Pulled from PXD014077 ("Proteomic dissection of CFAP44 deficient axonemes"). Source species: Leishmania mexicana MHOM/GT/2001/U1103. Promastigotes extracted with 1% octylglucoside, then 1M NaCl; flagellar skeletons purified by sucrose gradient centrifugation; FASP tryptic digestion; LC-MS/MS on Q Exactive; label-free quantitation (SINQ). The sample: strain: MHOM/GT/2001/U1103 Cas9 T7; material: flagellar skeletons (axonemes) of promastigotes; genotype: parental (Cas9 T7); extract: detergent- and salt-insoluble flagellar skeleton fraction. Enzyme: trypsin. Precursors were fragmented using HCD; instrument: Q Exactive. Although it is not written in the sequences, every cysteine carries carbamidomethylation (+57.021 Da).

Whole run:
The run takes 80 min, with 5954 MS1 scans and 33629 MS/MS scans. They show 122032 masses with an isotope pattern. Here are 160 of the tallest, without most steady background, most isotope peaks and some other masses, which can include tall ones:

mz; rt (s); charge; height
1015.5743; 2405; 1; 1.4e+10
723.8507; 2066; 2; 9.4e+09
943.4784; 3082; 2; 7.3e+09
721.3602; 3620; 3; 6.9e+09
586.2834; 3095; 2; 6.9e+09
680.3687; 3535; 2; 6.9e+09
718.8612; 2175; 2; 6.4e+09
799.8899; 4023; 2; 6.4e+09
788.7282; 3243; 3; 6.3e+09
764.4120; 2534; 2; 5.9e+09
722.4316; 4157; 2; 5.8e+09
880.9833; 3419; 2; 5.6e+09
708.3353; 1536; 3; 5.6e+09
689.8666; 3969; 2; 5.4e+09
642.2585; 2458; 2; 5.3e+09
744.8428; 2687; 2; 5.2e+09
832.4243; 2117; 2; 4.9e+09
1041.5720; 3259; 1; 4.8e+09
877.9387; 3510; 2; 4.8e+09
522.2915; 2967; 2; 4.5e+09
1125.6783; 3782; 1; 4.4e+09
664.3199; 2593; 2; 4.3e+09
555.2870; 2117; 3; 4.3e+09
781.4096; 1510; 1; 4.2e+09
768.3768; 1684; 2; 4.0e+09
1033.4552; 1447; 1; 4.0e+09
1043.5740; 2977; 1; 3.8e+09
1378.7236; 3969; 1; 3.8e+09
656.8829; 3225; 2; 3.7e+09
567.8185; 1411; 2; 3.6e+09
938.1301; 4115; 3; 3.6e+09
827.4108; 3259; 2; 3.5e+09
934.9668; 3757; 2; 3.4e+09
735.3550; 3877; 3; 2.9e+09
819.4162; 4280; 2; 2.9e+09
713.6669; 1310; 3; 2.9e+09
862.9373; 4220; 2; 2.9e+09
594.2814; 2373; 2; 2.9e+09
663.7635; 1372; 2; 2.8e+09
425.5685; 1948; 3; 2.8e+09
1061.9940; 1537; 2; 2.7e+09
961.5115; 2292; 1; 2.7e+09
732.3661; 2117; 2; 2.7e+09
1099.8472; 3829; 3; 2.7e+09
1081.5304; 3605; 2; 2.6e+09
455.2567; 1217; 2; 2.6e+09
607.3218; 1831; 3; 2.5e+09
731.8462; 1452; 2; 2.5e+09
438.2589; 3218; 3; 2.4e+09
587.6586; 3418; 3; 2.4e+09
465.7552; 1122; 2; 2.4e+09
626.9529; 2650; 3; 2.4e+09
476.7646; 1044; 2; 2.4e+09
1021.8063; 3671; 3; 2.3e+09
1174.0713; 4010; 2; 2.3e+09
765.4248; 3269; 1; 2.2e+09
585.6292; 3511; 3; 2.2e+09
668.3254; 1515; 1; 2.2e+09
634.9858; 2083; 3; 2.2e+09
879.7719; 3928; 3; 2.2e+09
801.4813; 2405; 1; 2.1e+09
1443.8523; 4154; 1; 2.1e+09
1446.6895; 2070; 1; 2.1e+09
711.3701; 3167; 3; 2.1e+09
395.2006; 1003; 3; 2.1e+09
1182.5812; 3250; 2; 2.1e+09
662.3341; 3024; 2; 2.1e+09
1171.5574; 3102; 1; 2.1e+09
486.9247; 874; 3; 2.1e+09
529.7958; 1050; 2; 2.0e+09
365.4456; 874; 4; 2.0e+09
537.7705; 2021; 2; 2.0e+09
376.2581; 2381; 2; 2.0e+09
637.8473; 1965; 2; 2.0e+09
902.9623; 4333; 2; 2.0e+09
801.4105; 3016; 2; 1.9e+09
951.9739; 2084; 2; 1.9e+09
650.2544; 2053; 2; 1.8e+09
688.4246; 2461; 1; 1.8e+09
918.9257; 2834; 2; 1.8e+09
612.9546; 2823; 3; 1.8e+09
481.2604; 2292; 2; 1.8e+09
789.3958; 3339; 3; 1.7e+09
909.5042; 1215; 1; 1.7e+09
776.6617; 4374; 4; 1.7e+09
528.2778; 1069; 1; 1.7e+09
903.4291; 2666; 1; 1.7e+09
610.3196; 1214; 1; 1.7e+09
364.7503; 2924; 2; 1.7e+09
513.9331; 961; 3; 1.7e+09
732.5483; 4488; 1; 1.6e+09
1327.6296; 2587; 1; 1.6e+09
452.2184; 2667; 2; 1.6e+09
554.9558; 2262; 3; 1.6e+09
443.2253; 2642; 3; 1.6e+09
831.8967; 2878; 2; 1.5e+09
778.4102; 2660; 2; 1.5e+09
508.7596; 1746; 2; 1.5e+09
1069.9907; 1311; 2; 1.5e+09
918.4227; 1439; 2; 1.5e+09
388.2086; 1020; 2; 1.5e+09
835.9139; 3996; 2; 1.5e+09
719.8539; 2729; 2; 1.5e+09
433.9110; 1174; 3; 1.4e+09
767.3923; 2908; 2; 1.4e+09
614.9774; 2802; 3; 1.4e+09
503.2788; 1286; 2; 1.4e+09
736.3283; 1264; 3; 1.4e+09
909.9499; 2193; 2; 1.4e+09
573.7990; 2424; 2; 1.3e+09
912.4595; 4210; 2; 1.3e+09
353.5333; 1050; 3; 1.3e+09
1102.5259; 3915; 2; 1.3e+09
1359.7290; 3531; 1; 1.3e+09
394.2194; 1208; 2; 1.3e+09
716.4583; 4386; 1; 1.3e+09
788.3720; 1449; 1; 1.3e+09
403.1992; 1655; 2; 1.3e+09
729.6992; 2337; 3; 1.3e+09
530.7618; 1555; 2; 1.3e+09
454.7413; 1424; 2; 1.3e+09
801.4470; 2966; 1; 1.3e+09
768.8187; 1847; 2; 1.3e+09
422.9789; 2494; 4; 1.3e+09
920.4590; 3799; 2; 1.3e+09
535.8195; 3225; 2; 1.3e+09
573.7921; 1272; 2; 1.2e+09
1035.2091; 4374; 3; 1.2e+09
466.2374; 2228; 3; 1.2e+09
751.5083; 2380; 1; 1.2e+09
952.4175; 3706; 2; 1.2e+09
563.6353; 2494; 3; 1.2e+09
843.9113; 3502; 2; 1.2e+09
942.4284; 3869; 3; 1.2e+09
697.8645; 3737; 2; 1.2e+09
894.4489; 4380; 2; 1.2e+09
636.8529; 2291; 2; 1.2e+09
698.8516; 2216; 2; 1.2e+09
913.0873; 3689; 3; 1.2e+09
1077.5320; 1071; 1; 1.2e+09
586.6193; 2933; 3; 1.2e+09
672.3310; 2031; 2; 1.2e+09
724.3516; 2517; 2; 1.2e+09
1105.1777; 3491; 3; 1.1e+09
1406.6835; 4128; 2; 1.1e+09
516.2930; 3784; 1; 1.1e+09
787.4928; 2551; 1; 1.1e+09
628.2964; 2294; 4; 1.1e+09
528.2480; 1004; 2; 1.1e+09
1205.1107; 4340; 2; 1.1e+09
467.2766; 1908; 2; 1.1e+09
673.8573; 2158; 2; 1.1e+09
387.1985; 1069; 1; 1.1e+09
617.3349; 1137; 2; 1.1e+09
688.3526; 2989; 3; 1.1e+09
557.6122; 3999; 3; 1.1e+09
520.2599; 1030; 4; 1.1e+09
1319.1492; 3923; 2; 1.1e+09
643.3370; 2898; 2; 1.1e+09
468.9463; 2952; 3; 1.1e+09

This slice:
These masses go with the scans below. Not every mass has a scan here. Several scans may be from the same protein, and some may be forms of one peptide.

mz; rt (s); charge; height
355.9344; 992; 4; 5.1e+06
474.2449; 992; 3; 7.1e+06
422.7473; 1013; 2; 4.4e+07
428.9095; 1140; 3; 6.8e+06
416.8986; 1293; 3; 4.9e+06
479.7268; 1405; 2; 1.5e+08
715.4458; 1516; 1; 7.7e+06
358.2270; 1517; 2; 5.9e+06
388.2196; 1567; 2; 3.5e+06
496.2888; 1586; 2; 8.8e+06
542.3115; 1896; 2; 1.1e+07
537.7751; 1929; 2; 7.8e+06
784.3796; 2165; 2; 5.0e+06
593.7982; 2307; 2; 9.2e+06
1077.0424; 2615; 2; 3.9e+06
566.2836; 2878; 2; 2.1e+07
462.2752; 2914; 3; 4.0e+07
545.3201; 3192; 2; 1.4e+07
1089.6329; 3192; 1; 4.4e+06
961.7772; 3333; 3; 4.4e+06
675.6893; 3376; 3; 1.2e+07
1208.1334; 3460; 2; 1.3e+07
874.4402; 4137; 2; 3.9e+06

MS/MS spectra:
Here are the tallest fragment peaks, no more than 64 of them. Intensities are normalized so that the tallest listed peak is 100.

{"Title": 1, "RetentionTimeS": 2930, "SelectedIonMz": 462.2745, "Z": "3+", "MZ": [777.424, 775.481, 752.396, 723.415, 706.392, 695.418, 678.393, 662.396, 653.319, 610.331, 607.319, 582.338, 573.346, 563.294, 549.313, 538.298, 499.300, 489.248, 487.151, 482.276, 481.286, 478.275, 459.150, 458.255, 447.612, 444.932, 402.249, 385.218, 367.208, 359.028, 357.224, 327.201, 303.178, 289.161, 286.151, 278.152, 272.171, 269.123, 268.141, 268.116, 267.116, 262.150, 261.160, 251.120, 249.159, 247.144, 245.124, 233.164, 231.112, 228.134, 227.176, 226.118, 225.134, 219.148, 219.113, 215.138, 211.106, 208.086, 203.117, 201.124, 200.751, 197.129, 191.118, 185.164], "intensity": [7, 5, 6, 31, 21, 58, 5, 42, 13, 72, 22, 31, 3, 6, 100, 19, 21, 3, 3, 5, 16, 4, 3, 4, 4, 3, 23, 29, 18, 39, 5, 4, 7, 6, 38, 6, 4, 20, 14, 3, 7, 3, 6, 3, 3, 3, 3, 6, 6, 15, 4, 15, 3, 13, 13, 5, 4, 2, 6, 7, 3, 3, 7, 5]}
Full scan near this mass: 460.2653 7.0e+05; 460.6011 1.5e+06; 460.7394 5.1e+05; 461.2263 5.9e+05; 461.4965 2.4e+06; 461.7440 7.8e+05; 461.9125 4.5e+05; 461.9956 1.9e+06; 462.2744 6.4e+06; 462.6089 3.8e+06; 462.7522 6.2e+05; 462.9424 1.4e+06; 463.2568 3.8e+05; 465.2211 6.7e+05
Suggested sequence: ERVPQIIFVQR
Match confidence: confident, 99%
From: Uncharacterized protein (LMXM_28_2610, E9B084)
Ions assigned: y2 at 303.178, y3 at 402.249, y4 at 549.313, y5 at 662.396, y6 at 775.481, b2 at 286.151, b3 at 385.218, b4 at 482.276, b5 at 610.331, b6 at 723.415, b2-18 at 268.141, b2-17 at 269.123, b3-18 at 367.208, b6-17 at 706.392, a3 at 357.224, a5 at 582.338, a6 at 695.418, int(VP) at 197.129, int(FV-28) at 219.148, int(PQ) at 226.118, int(II) at 227.176, int(VQ) at 228.134, int(IF-28) at 233.164, int(FV) at 247.144, int(IF) at 261.160, int(RVPQ) at 481.286

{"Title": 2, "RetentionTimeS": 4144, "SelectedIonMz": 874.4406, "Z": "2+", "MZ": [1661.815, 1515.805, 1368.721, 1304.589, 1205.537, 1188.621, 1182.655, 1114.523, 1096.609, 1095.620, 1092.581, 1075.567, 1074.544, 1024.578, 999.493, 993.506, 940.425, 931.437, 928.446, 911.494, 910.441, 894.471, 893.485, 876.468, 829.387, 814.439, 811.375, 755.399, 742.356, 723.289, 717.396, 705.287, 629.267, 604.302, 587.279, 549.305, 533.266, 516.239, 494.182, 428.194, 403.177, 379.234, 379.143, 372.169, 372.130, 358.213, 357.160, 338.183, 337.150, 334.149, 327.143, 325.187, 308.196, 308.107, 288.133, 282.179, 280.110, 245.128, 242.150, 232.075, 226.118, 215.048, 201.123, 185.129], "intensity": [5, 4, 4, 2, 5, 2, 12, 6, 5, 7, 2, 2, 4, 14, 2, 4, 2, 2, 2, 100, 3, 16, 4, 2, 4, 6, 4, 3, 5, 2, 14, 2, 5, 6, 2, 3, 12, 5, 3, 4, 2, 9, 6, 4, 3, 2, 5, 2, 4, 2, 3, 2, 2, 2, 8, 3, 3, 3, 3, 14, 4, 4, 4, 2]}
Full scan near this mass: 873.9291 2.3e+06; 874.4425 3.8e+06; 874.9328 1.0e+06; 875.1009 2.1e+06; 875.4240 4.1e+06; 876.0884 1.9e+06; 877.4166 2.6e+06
Suggested sequence: ACFWSALPPLAPSSSR via the M+1 peak
Match confidence: confident, 99%
From: Uncharacterized protein (LMXM_36_4270, E9ATL1)
Ions assigned: y5 at 533.266, y6 at 604.302, y7 at 717.396, y8 at 814.439, y9 at 911.494, y10 at 1024.578, y11 at 1095.620, y12 at 1182.655, y13 at 1368.721, y14 at 1515.805, b2 at 232.075, b3 at 379.143, b6 at 723.289, y2-17 at 245.128, y5-17 at 516.239, y6-17 at 587.279, y9-18 at 893.485, y9-17 at 894.471, b6-18 at 705.287, int(AL) at 185.129, int(CF-28) at 280.110, int(ALP) at 282.179, int(CF) at 308.107, int(LPP) at 308.196, int(ALPP) at 379.234, int(CFW) at 494.182

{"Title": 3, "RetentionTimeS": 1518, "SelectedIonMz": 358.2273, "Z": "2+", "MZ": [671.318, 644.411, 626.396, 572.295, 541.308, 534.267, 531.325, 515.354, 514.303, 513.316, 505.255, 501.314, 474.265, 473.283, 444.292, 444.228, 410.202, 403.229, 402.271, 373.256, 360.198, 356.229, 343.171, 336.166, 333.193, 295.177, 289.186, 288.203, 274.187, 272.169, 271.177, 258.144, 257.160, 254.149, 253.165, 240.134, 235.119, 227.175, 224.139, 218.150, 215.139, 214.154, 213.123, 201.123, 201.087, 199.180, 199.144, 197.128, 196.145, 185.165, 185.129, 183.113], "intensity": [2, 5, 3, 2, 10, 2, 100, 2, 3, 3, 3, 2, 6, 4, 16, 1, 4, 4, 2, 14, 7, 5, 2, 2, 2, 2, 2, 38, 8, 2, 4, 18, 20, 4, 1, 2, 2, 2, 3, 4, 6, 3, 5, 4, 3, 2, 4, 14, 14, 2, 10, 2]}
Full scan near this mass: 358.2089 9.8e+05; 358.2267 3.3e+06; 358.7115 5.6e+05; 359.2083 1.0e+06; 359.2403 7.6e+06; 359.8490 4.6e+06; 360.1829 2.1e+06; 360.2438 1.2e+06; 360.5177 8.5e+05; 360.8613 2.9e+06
Suggested sequence: ALSAVVR
Match confidence: probable, 95%
From: Uncharacterized protein (LMXM_36_4270, E9ATL1)
Ions assigned: y2 at 274.187, y3 at 373.256, y4 at 444.292, y5 at 531.325, y6 at 644.411, b2 at 185.129, y2-17 at 257.160, y3-17 at 356.229, y5-18 at 513.316, y5-17 at 514.303, y6-18 at 626.396, b3-18 at 254.149, int(LS-18) at 183.113, int(VV) at 199.144, int(LS) at 201.123, int(SAV-18) at 240.134, int(SAV) at 258.144

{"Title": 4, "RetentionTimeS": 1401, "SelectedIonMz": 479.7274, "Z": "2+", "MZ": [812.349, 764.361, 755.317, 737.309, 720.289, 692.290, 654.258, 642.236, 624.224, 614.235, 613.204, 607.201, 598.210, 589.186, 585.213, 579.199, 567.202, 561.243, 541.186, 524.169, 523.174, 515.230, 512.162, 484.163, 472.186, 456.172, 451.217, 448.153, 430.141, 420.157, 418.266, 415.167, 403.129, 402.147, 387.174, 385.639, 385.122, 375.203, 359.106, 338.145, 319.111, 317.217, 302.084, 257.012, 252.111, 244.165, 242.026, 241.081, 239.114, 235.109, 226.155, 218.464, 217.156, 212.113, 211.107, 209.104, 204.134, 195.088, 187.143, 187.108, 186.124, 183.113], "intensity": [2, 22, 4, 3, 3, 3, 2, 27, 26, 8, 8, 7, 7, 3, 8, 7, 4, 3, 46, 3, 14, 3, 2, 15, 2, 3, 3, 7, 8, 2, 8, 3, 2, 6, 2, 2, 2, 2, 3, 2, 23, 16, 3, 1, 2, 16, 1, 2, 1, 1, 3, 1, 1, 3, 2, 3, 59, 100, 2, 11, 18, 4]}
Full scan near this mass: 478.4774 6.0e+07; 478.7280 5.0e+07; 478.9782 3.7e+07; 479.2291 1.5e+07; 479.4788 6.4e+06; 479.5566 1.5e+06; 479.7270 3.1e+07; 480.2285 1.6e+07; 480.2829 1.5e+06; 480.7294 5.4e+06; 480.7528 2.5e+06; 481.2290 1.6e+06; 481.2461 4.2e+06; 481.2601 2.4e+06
Suggested sequence: none found

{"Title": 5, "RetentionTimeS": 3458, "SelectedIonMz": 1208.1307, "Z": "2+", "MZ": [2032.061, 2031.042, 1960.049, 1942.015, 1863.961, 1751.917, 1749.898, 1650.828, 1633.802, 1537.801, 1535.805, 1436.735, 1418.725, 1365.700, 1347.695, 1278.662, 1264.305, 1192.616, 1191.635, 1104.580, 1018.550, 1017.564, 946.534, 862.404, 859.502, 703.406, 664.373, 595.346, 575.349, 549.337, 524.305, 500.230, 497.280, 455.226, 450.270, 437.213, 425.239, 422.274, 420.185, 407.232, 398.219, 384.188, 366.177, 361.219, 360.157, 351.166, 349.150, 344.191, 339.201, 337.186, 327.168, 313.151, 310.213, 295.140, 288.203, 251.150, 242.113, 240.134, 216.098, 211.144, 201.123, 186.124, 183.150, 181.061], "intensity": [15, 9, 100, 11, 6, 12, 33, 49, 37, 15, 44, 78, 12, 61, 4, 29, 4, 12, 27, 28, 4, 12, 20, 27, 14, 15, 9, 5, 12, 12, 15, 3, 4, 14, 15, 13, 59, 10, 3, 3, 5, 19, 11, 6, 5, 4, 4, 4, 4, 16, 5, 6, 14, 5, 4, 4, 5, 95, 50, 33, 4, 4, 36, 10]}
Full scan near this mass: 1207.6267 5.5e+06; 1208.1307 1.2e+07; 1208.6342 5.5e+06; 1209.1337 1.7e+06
Suggested sequence: no reliable match

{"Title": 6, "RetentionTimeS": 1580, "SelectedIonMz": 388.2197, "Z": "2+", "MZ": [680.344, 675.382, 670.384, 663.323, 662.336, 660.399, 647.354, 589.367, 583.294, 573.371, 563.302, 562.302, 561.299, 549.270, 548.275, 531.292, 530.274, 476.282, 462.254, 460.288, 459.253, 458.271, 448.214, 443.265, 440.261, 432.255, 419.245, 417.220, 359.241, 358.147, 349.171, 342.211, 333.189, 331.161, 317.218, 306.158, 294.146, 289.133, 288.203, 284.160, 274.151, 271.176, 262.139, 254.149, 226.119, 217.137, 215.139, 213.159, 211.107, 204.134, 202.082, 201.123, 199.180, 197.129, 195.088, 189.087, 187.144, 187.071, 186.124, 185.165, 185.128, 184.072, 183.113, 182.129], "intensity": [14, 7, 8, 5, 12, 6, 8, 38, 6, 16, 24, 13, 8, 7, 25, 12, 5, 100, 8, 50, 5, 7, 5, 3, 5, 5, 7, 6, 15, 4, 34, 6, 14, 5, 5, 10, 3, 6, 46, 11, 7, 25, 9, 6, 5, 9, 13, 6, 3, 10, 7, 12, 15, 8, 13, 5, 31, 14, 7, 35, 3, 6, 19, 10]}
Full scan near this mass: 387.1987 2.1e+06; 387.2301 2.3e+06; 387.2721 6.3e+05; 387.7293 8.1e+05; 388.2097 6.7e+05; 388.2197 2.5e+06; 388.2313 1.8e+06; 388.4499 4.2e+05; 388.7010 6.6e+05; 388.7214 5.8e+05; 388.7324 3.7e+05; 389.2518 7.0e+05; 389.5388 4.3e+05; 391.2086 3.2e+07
Suggested sequence: LSDTALR
Match confidence: likely, 75%
Also possible: DAISTIR [unlikely, 10%]; other [unlikely, 15%]
From: Nop domain-containing protein (LMXM_16_1630, E9AQX6), if the peptide is right
Ions assigned (best match): y2 at 288.203, y3 at 359.241, y4 at 460.288, b2 at 201.123, y2-17 at 271.176, y3-17 at 342.211, y4-17 at 443.265, b2-18 at 183.113

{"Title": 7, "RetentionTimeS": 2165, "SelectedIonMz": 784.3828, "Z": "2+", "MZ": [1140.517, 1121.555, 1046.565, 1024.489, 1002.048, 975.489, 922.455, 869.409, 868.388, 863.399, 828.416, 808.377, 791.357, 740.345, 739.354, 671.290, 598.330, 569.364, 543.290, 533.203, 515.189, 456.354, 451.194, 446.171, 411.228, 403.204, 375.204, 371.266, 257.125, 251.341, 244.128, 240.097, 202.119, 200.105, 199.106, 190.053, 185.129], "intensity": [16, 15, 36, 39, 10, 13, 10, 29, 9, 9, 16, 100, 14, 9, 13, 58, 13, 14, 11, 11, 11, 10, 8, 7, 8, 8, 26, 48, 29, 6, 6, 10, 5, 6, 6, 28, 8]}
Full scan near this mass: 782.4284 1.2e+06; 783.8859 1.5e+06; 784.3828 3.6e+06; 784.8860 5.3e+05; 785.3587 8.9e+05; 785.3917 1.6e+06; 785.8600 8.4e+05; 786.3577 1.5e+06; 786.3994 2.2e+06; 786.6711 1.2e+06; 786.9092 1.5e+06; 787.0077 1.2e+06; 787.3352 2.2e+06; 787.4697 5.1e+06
Suggested sequence: ALSRDGVEFVCGTR via the M+1 peak
Match confidence: likely, 75%
Also possible: other [unlikely, 25%]
From: Dolichol-phosphate mannosyltransferase subunit 1 (LMXM_36_0220, E9ASD9), if the peptide is right
Ions assigned: y6 at 739.354, y7 at 868.388, y9 at 1024.489, b2 at 185.129, b5 at 543.290, b8 at 828.416, b9 at 975.489

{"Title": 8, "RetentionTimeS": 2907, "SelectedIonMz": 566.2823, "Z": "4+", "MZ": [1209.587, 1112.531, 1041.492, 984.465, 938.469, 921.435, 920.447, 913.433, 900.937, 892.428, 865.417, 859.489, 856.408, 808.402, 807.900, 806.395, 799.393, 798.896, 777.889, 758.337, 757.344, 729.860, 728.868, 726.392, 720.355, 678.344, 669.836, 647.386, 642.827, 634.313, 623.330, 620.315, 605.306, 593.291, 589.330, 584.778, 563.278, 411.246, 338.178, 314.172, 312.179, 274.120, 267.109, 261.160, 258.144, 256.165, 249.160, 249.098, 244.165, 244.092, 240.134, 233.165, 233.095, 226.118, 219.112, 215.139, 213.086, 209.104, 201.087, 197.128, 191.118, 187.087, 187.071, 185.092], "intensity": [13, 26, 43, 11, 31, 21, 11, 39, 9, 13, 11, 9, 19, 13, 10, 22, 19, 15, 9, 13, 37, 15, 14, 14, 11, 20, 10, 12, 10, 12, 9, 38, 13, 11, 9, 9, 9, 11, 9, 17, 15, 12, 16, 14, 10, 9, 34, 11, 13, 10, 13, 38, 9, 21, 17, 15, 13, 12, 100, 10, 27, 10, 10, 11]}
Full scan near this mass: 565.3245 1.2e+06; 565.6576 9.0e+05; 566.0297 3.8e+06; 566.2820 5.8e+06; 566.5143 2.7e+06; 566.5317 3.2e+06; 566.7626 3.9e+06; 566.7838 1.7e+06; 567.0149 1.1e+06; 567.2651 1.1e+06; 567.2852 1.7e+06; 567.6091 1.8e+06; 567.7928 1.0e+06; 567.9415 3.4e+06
Suggested sequence: AELFADGTTAVSGFRDEYRR via the M+1 peak
Match confidence: confident, 99%
From: Uncharacterized protein (LMXM_36_4270, E9ATL1)
Ions assigned: y4 at 623.330, y9^2+ at 593.291, y10^2+ at 642.827, y11^2+ at 678.344, y12^2+ at 728.868, y14^2+ at 807.900, y15^2+ at 865.417, y16^2+ at 900.937, b2 at 201.087, b3 at 314.172, y9-17^2+ at 584.778, y10-17^2+ at 634.313, y11-17^2+ at 669.836, y14-18^2+ at 798.896, y14-17^2+ at 799.393, y15-18^2+ at 856.408, y16-17^2+ at 892.428, int(AVS-18) at 240.134, int(ADG) at 244.092, int(AVS) at 258.144, y14^2+ 13C at 808.402

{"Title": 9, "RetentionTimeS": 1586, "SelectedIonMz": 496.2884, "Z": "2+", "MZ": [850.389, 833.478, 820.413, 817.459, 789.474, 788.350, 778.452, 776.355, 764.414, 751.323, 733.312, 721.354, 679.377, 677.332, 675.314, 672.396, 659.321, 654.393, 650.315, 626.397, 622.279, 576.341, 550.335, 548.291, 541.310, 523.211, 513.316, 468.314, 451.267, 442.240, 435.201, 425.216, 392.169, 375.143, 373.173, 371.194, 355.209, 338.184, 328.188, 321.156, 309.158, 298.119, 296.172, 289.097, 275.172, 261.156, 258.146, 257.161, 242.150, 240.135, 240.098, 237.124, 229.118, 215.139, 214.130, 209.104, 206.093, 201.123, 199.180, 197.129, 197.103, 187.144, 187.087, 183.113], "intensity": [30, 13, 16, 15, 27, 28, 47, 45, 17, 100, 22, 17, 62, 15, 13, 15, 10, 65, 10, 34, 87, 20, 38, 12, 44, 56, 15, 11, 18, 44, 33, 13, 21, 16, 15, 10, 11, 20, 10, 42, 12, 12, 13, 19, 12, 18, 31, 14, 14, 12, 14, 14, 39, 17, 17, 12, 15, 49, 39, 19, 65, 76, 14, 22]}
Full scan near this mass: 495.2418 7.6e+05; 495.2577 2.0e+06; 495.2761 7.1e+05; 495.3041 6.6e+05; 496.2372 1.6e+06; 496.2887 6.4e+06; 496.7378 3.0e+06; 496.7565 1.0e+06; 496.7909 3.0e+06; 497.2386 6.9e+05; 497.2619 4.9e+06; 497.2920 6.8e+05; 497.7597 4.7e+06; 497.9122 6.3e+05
Suggested sequence: unknown
A peptide near this m/z would explain some peaks: AAVEVMCGR (2+, m/z 496.74): b3 at 242.150, b4 at 371.194, y3 at 392.169, y4 at 523.211, y5 at 622.279, y6 at 751.323, y7 at 850.389

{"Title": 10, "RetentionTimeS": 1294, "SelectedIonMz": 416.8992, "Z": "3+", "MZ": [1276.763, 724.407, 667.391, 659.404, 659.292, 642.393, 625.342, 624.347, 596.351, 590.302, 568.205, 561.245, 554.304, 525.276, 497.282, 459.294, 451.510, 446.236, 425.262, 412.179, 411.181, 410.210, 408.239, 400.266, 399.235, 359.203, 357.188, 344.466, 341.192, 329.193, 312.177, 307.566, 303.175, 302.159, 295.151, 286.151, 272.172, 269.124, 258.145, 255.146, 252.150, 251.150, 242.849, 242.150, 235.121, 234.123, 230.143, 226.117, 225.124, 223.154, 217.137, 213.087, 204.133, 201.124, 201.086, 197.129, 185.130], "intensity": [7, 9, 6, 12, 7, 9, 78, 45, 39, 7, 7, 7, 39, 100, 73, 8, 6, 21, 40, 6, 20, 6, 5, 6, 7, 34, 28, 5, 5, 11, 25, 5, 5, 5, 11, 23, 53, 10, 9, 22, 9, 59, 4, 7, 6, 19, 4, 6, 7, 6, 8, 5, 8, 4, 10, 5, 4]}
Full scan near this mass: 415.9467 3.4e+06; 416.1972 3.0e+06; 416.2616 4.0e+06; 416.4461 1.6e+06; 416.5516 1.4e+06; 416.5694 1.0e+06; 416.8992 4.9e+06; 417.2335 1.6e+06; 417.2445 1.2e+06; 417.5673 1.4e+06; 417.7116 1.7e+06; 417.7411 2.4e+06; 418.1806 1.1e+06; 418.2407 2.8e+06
Suggested sequence: ERAPAVAELHR
Match confidence: confident, 99%
From: Uncharacterized protein (LMXM_28_2610, E9B084)
Ions assigned: y2 at 312.177, y3 at 425.262, y4 at 554.304, y5 at 625.342, y6 at 724.407, b2 at 286.151, b3 at 357.188, b5 at 525.276, b6 at 624.347, y2-17 at 295.151, y3-17 at 408.239, b2-17 at 269.124, a3 at 329.193, a5 at 497.282, a6 at 596.351, int(AE) at 201.086, int(LH-28) at 223.154, int(AVA) at 242.150, int(LH) at 251.150

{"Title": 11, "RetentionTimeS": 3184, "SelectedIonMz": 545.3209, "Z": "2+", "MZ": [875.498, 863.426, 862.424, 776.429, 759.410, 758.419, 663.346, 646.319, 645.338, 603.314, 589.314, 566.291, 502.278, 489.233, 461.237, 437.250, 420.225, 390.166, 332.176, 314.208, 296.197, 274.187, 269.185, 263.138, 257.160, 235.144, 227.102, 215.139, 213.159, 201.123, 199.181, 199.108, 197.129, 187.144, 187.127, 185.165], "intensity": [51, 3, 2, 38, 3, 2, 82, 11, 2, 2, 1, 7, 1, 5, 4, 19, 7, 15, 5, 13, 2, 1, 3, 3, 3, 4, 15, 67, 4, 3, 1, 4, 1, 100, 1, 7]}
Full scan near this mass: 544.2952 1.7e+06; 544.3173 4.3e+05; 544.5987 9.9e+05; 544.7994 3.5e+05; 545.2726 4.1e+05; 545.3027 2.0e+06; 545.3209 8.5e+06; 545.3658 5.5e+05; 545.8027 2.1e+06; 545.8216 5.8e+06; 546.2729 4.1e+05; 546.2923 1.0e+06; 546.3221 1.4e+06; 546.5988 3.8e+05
Suggested sequence: TLVLPEYVR
Match confidence: confident, 99%
From: Uncharacterized protein (LMXM_21_0883, E9AV69)
Ions assigned: y2 at 274.187, y3 at 437.250, y4 at 566.291, y5 at 663.346, y5^2+ at 332.176, y6 at 776.429, y7 at 875.498, b2 at 215.139, b3 at 314.208, y2-17 at 257.160, y3-17 at 420.225, y5-18 at 645.338, y5-17 at 646.319, y6-18 at 758.419, y6-17 at 759.410, b2-18 at 197.129, b3-18 at 296.197, a2 at 187.144, int(LV-28) at 185.165, int(PE-28) at 199.108, int(LV) at 213.159, int(PE) at 227.102, int(YV-28) at 235.144, int(YV) at 263.138, int(PEY) at 390.166, int(PEYV) at 489.233

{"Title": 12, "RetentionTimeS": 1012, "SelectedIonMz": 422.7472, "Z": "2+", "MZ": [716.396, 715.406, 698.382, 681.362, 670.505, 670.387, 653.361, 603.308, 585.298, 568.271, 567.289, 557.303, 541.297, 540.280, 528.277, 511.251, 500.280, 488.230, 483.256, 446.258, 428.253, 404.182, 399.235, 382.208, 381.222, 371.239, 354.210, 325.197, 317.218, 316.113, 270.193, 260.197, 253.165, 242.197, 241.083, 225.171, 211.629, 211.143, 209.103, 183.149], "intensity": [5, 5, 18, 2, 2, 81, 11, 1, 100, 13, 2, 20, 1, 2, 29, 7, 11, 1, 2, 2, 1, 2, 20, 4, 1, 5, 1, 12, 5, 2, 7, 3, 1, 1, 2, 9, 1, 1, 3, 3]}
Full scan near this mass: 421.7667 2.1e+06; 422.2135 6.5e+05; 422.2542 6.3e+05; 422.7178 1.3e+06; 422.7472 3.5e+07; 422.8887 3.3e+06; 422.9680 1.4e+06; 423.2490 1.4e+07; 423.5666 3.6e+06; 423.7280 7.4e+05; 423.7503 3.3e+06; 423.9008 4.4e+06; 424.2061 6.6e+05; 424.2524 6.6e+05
Suggested sequence: RIEEGIK
Match confidence: likely, 80%
Also possible: other [unlikely, 20%]
Ions assigned: y2 at 260.197, y3 at 317.218, y4 at 446.258, b2 at 270.193, b3 at 399.235, b4 at 528.277, b5 at 585.298, b6 at 698.382, y4-18 at 428.253, b2-17 at 253.165, b3-18 at 381.222, b3-17 at 382.208, b4-17 at 511.251, b5-18 at 567.289, b5-17 at 568.271, b6-17 at 681.362, a2 at 242.197, a3 at 371.239, a4 at 500.280, a5 at 557.303, a6 at 670.387, int(EEG) at 316.113

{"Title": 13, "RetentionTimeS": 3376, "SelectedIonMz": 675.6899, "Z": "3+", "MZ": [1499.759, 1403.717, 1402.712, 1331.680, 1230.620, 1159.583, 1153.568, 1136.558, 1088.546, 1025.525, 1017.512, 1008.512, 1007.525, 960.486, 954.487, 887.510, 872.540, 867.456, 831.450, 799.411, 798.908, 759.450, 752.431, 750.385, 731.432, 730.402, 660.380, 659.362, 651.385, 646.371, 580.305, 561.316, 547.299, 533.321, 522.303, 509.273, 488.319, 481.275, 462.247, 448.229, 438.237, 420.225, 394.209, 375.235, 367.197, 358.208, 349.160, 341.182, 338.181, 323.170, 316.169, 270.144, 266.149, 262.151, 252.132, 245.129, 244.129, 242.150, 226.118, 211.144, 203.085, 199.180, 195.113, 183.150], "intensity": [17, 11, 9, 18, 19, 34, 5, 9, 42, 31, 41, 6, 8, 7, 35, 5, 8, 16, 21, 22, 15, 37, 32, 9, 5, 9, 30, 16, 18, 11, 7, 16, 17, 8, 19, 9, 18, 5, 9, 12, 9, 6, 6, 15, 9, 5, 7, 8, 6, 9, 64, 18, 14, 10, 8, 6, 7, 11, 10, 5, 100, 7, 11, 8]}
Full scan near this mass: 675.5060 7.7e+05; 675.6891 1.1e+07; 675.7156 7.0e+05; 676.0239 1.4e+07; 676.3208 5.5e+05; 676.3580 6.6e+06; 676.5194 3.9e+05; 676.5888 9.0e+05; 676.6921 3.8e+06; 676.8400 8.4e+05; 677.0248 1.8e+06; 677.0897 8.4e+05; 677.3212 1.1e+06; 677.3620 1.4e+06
Suggested sequence: MALLPPATAAAGETAHALYR
Match confidence: confident, 99%
From: Uncharacterized protein (LMXM_36_4270, E9ATL1)
Ions assigned: y2 at 338.181, y4 at 522.303, y5 at 659.362, y6 at 730.402, y7 at 831.450, y8 at 960.486, y9 at 1017.512, y10 at 1088.546, y11 at 1159.583, y12 at 1230.620, y13 at 1331.680, y14 at 1402.712, y15 at 1499.759, y15^2+ at 750.385, y16^2+ at 798.908, b2 at 203.085, b3 at 316.169, int(LP-28) at 183.150, int(PP) at 195.113, int(LP) at 211.144, int(ATA-18) at 226.118, int(ATA) at 244.129, int(PAT-18) at 252.132, int(PPA) at 266.149, int(PAT) at 270.144, int(PATA) at 341.182, int(PPAT) at 367.197, int(PPATA) at 438.237, int(PPATAA) at 509.273, y16^2+ 13C at 799.411, y14 13C at 1403.717

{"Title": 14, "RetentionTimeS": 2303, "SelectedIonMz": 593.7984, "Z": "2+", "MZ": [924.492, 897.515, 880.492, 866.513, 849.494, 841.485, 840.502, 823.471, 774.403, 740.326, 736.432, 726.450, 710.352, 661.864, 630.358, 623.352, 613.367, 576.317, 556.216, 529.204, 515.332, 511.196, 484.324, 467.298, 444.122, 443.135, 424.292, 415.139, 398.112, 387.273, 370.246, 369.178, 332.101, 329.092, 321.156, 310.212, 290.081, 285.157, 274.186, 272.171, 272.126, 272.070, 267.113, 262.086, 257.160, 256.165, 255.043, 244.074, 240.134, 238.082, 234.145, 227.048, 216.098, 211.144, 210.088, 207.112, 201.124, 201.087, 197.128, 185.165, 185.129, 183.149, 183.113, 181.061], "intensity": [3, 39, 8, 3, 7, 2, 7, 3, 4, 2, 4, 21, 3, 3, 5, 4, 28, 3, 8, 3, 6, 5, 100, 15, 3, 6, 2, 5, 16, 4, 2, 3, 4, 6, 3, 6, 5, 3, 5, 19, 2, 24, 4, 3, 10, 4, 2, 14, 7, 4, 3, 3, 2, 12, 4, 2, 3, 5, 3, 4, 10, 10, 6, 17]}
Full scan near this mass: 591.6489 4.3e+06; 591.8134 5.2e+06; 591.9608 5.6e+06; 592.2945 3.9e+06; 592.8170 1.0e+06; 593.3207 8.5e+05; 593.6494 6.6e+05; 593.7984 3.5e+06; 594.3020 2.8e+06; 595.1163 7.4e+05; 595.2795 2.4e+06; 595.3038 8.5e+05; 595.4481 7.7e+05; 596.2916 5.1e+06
Suggested sequence: ECGNLEPLVR
Match confidence: confident, 99%
From: Dolichol-phosphate mannosyltransferase subunit 1 (LMXM_36_0220, E9ASD9)
Ions assigned: y2 at 274.186, y3 at 387.273, y4 at 484.324, y5 at 613.367, y6 at 726.450, y7 at 840.502, y8 at 897.515, b2 at 290.081, y2-17 at 257.160, y3-17 at 370.246, y4-17 at 467.298, y7-17 at 823.471, y8-17 at 880.492, b2-18 at 272.070, b3-18 at 329.092, b4-18 at 443.135, b4-17 at 444.122, b5-18 at 556.216, a2 at 262.086, int(PL-28) at 183.149, int(PL) at 211.144, int(GNL) at 285.157, int(PLV) at 310.212, int(CGN) at 332.101

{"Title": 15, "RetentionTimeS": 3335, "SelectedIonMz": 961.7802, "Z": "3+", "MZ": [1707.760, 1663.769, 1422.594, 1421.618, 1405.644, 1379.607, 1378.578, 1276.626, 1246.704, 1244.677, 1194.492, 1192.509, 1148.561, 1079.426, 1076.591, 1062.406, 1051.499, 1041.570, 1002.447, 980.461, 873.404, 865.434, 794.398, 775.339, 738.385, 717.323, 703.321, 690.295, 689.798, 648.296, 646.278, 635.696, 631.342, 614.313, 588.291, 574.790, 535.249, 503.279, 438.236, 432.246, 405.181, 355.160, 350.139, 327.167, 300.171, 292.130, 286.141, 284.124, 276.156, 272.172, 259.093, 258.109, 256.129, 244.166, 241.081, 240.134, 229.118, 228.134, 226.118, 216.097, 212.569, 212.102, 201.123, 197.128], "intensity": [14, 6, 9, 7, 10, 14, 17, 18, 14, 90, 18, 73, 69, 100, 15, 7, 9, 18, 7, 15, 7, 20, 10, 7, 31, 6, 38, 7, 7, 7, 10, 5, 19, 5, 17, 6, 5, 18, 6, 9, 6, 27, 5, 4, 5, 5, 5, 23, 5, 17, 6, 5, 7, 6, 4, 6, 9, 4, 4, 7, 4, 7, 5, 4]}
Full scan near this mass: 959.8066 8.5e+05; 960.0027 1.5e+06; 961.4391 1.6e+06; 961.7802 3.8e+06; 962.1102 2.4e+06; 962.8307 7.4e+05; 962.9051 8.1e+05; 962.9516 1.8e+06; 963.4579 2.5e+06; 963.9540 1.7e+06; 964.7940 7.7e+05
Suggested sequence: RGCTLDCTDLWVEGAPADAYQAGVEK via the M+1 peak
Match confidence: confident, 99%
From: Uncharacterized protein (LMXM_36_4270, E9ATL1)
Ions assigned: y2 at 276.156, y4 at 432.246, y5 at 503.279, y6 at 631.342, y7 at 794.398, y8 at 865.434, y9 at 980.461, y10 at 1051.499, y11 at 1148.561, y11^2+ at 574.790, y13 at 1276.626, y14 at 1405.644, b5 at 588.291, b6 at 703.321, b9 at 1079.426, b10 at 1192.509, b11 at 1378.578, b11^2+ at 689.798, y6-17 at 614.313, b5-17^2+ at 286.141, b9-17 at 1062.406, int(LD-28) at 201.123, int(GAP) at 226.118, int(AGV) at 228.134, int(LD) at 229.118, int(APA) at 240.134, int(EGA) at 258.109, int(PAD) at 284.124, int(YQ) at 292.130, int(LW) at 300.171, int(EGAP) at 355.160, b11^2+ 13C at 690.295

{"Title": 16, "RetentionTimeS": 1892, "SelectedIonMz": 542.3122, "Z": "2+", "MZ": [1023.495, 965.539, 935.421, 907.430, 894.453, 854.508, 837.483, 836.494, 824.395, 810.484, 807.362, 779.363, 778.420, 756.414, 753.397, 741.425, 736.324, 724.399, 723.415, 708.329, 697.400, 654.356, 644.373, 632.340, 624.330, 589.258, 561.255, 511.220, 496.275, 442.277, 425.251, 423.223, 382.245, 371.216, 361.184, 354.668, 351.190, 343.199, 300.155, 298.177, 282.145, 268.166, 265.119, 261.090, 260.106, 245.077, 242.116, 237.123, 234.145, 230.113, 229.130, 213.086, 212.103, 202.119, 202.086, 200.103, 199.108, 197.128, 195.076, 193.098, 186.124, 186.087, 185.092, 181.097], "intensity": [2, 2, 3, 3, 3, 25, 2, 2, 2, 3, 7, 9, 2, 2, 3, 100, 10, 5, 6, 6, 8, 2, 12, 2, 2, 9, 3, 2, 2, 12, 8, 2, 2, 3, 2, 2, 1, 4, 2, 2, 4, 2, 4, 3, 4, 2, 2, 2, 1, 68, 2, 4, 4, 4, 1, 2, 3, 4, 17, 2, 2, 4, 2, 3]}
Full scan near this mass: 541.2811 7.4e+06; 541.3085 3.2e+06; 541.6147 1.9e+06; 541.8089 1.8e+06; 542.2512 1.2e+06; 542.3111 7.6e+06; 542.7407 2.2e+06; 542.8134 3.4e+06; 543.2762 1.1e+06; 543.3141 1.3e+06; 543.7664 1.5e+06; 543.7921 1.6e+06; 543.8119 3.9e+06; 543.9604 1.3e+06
Suggested sequence: TQLPTTPVAR
Match confidence: probable, 90%
From: Phosphatidylethanolamine N-methyltransferase (LMXM_30_2290, E9B230)
Ions assigned: y4 at 442.277, y6 at 644.373, y7 at 741.425, y7^2+ at 371.216, y8 at 854.508, b2 at 230.113, b3 at 343.199, y2-17 at 229.130, y4-17 at 425.251, y7-18 at 723.415, y7-17 at 724.399, y8-18 at 836.494, y8-17 at 837.483, y9-17 at 965.539, b2-18 at 212.103, b2-17 at 213.086, b4-17 at 423.223, b6-18 at 624.330, a2 at 202.119, int(PT-18) at 181.097, int(PV) at 197.128, int(PT) at 199.108, int(PVA) at 268.166, int(PTT-18) at 282.145, int(TPV) at 298.177, int(PTT) at 300.155, int(PTTPV) at 496.275

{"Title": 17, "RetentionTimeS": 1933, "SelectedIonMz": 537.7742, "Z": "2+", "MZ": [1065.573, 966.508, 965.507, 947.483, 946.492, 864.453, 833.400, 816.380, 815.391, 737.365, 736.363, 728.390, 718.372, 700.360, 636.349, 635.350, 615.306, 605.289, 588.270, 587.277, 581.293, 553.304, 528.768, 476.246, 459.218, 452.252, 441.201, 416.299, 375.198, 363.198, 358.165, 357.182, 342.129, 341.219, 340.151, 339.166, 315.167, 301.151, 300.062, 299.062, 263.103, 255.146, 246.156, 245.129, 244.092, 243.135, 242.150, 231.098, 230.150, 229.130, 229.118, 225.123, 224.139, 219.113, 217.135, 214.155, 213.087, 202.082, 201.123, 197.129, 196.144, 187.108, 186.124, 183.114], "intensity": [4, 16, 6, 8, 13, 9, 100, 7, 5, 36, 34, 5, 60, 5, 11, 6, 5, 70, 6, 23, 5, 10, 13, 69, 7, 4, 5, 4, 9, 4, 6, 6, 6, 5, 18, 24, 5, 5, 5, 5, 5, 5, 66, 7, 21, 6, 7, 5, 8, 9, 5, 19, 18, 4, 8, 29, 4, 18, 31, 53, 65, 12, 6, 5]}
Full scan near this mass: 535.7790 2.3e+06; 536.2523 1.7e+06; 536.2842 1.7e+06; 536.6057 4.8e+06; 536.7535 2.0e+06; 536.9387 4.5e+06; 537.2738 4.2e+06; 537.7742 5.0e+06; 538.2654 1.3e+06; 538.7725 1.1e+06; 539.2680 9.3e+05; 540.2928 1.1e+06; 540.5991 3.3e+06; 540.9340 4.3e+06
Suggested sequence: QLDLETEAR
Match confidence: confident, 99%
From: Uncharacterized protein (LMXM_28_2610, E9B084)
Ions assigned: y2 at 246.156, y3 at 375.198, y4 at 476.246, y5 at 605.289, y6 at 718.372, y7 at 833.400, y8 at 946.492, b2 at 242.150, y2-17 at 229.130, y4-17 at 459.218, y5-18 at 587.277, y7-18 at 815.391, y7-17 at 816.380, b2-18 at 224.139, b2-17 at 225.123, b3-18 at 339.166, b3-17 at 340.151, b4-18 at 452.252, b5-18 at 581.293, a2 at 214.155, prec-18^2+ at 528.768, int(LD-28) at 201.123, int(ET-18) at 213.087, int(LD) at 229.118, int(ET) at 231.098, int(LE) at 243.135
Likely interfering peptide: AGDVSNVTKPFETSR (3+, m/z 536.61): b3 at 244.092, y3 at 363.198, y6 at 736.363, y7 at 864.453, y8 at 965.507

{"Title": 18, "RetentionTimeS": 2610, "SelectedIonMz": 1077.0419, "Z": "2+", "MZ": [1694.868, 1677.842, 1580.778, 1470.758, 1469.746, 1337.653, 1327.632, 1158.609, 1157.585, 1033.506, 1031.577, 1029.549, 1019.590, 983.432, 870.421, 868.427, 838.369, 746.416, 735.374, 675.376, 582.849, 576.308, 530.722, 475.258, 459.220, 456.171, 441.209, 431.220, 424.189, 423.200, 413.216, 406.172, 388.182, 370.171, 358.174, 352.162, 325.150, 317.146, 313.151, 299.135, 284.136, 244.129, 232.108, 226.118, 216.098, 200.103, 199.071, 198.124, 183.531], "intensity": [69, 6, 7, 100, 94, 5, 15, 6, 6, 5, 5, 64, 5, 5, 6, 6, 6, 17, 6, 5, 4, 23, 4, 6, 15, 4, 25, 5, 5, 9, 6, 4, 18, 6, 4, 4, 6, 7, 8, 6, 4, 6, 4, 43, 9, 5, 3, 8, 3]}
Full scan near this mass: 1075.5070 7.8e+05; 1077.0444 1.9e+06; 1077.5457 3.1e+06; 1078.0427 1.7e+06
Suggested sequence: TSQAAPQPGGTGAPWAVTTAQR
Match confidence: probable, 90%
From: Uncharacterized protein (LMXM_28_2610, E9B084)
Ions assigned: y4 at 475.258, y5 at 576.308, y6 at 675.376, y7 at 746.416, y9 at 1029.549, y11 at 1157.585, y15 at 1469.746, y15^2+ at 735.374, y17 at 1694.868, b3 at 317.146, b4 at 388.182, b5 at 459.220, y16-17 at 1580.778, y17-17 at 1677.842, b3-18 at 299.135, b4-18 at 370.171, b5-18 at 441.209, int(PQ-28) at 198.124, int(QA) at 200.103, int(SQ) at 216.098, int(PQ) at 226.118, int(PW) at 284.136, int(PGGT) at 313.151, int(SQAA) at 358.174, y15 13C at 1470.758

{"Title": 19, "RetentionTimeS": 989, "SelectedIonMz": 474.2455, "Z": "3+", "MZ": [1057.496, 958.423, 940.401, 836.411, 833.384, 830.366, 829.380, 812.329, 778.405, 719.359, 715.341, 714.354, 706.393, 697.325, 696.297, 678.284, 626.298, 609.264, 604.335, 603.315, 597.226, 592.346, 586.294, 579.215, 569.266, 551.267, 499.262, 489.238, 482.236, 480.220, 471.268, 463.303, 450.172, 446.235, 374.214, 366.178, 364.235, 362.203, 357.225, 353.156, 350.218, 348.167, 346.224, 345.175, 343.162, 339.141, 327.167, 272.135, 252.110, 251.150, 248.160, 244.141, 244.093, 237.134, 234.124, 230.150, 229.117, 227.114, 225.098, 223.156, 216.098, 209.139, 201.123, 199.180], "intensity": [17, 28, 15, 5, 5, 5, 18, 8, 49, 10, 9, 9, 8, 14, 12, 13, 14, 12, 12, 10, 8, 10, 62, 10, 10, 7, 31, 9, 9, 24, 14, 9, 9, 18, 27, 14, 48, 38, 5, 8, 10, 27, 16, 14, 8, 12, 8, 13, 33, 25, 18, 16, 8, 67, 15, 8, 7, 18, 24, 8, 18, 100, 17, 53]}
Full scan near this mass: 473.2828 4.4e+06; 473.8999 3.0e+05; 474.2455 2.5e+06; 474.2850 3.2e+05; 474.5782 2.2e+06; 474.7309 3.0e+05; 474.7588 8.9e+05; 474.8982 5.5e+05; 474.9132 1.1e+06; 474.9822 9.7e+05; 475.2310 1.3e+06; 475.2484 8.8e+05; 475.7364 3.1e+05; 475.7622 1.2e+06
Suggested sequence: LIHVENESHNTK
Match confidence: confident, 98%
From: cytochrome-b5 reductase (LMXM_22_0770, E9AVR1)
Ions assigned: y2 at 248.160, y3 at 362.203, y4 at 499.262, y5 at 586.294, y6 at 715.341, y7 at 829.380, y8 at 958.423, y9 at 1057.496, b3 at 364.235, b4 at 463.303, b5 at 592.346, b6 at 706.393, y2-18 at 230.150, y3-17 at 345.175, y4-17 at 482.236, y5-17 at 569.266, y6-18 at 697.325, b3-18 at 346.224, a2 at 199.180, int(SHN) at 339.141, int(VEN) at 343.162, int(HVE-18) at 348.167, int(IHV) at 350.218, int(HNT) at 353.156, int(HVE) at 366.178, int(HVEN) at 480.220

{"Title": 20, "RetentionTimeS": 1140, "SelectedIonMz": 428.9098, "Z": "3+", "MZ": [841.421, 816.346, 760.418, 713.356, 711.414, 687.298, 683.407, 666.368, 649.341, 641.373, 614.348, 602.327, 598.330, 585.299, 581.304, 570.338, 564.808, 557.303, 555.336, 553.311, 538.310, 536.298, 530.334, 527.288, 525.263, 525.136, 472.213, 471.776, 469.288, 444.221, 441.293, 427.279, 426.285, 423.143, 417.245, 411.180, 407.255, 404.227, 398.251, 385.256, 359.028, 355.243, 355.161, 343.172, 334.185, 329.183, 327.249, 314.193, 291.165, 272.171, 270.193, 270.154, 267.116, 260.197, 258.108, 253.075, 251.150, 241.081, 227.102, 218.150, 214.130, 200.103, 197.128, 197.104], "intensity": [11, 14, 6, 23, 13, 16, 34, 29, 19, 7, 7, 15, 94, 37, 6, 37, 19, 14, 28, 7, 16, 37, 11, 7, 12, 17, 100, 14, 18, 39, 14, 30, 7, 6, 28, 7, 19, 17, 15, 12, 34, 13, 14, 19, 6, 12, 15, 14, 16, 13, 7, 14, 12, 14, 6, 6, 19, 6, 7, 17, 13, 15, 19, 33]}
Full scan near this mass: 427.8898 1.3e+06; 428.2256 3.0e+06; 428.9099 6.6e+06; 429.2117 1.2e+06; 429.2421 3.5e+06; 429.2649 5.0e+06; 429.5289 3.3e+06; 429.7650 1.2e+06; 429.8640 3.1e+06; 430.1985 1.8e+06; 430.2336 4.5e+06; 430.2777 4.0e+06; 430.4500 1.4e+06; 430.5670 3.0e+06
Suggested sequence: GREELQQLRR
Match confidence: confident, 99%
From: Uncharacterized protein (LMXM_28_2610, E9B084)
Ions assigned: y6^2+ at 407.255, y7^2+ at 471.776, y8^2+ at 536.298, y9^2+ at 614.348, b2 at 214.130, b3 at 343.172, b4 at 472.213, b5 at 585.299, b6 at 713.356, b7 at 841.421, y2-17 at 314.193, y3-17 at 427.279, y4-17 at 555.336, y8-18^2+ at 527.288, b2-17 at 197.104, a4 at 444.221, a5 at 557.303, int(QLR) at 398.251

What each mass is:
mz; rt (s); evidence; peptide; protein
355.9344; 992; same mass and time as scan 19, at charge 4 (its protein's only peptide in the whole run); LIHVENESHNTK; cytochrome-b5 reductase (E9AVR1) (rests on one peptide)
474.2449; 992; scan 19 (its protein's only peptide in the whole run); LIHVENESHNTK; cytochrome-b5 reductase (E9AVR1) (rests on one peptide)
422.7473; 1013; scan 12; RIEEGIK (uncertain); -
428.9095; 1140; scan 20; GREELQQLRR; Uncharacterized protein (E9B084)
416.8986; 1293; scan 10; ERAPAVAELHR; Uncharacterized protein (E9B084)
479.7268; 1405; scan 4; unknown; -
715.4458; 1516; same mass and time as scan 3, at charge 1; ALSAVVR; Uncharacterized protein (E9ATL1)
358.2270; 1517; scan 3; ALSAVVR; Uncharacterized protein (E9ATL1)
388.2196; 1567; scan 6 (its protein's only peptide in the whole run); LSDTALR (uncertain); Nop domain-containing protein (E9AQX6), if the peptide is right (rests on one peptide)
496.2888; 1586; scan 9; unknown; -
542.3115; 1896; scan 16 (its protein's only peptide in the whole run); TQLPTTPVAR; Phosphatidylethanolamine N-methyltransferase (E9B230) (rests on one peptide)
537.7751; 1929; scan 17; QLDLETEAR; Uncharacterized protein (E9B084)
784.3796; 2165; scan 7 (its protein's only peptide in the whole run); ALSRDGVEFVCGTR via the M+1 peak (uncertain); Dolichol-phosphate mannosyltransferase subunit 1 (E9ASD9), if the peptide is right (rests on one peptide)
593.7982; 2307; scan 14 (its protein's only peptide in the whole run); ECGNLEPLVR; Dolichol-phosphate mannosyltransferase subunit 1 (E9ASD9) (rests on one peptide)
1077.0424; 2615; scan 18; TSQAAPQPGGTGAPWAVTTAQR; Uncharacterized protein (E9B084)
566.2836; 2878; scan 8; AELFADGTTAVSGFRDEYRR via the M+1 peak; Uncharacterized protein (E9ATL1)
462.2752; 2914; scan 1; ERVPQIIFVQR; Uncharacterized protein (E9B084)
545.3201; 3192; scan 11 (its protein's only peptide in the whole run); TLVLPEYVR; Uncharacterized protein (E9AV69) (rests on one peptide)
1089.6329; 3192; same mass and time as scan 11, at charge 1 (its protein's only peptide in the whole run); TLVLPEYVR; Uncharacterized protein (E9AV69) (rests on one peptide)
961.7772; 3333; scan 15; RGCTLDCTDLWVEGAPADAYQAGVEK via the M+1 peak; Uncharacterized protein (E9ATL1)
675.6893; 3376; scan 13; MALLPPATAAAGETAHALYR; Uncharacterized protein (E9ATL1)
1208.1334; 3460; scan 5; unknown; -
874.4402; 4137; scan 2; ACFWSALPPLAPSSSR via the M+1 peak; Uncharacterized protein (E9ATL1)

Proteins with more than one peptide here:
- Scans 1, 10, 17, 18 and 20: 5 peptides of Uncharacterized protein (LMXM_28_2610, E9B084). These scans cover residues 259-280, 938-946, 1008-1018, 1126-1136 and 1226-1235 of its 1755 residues.
- Scans 2, 3, 8, 13 and 15: 5 peptides of Uncharacterized protein (LMXM_36_4270, E9ATL1). These scans cover residues 244-263, 349-355, 461-476, 674-693 and 1264-1289 of its 1595 residues.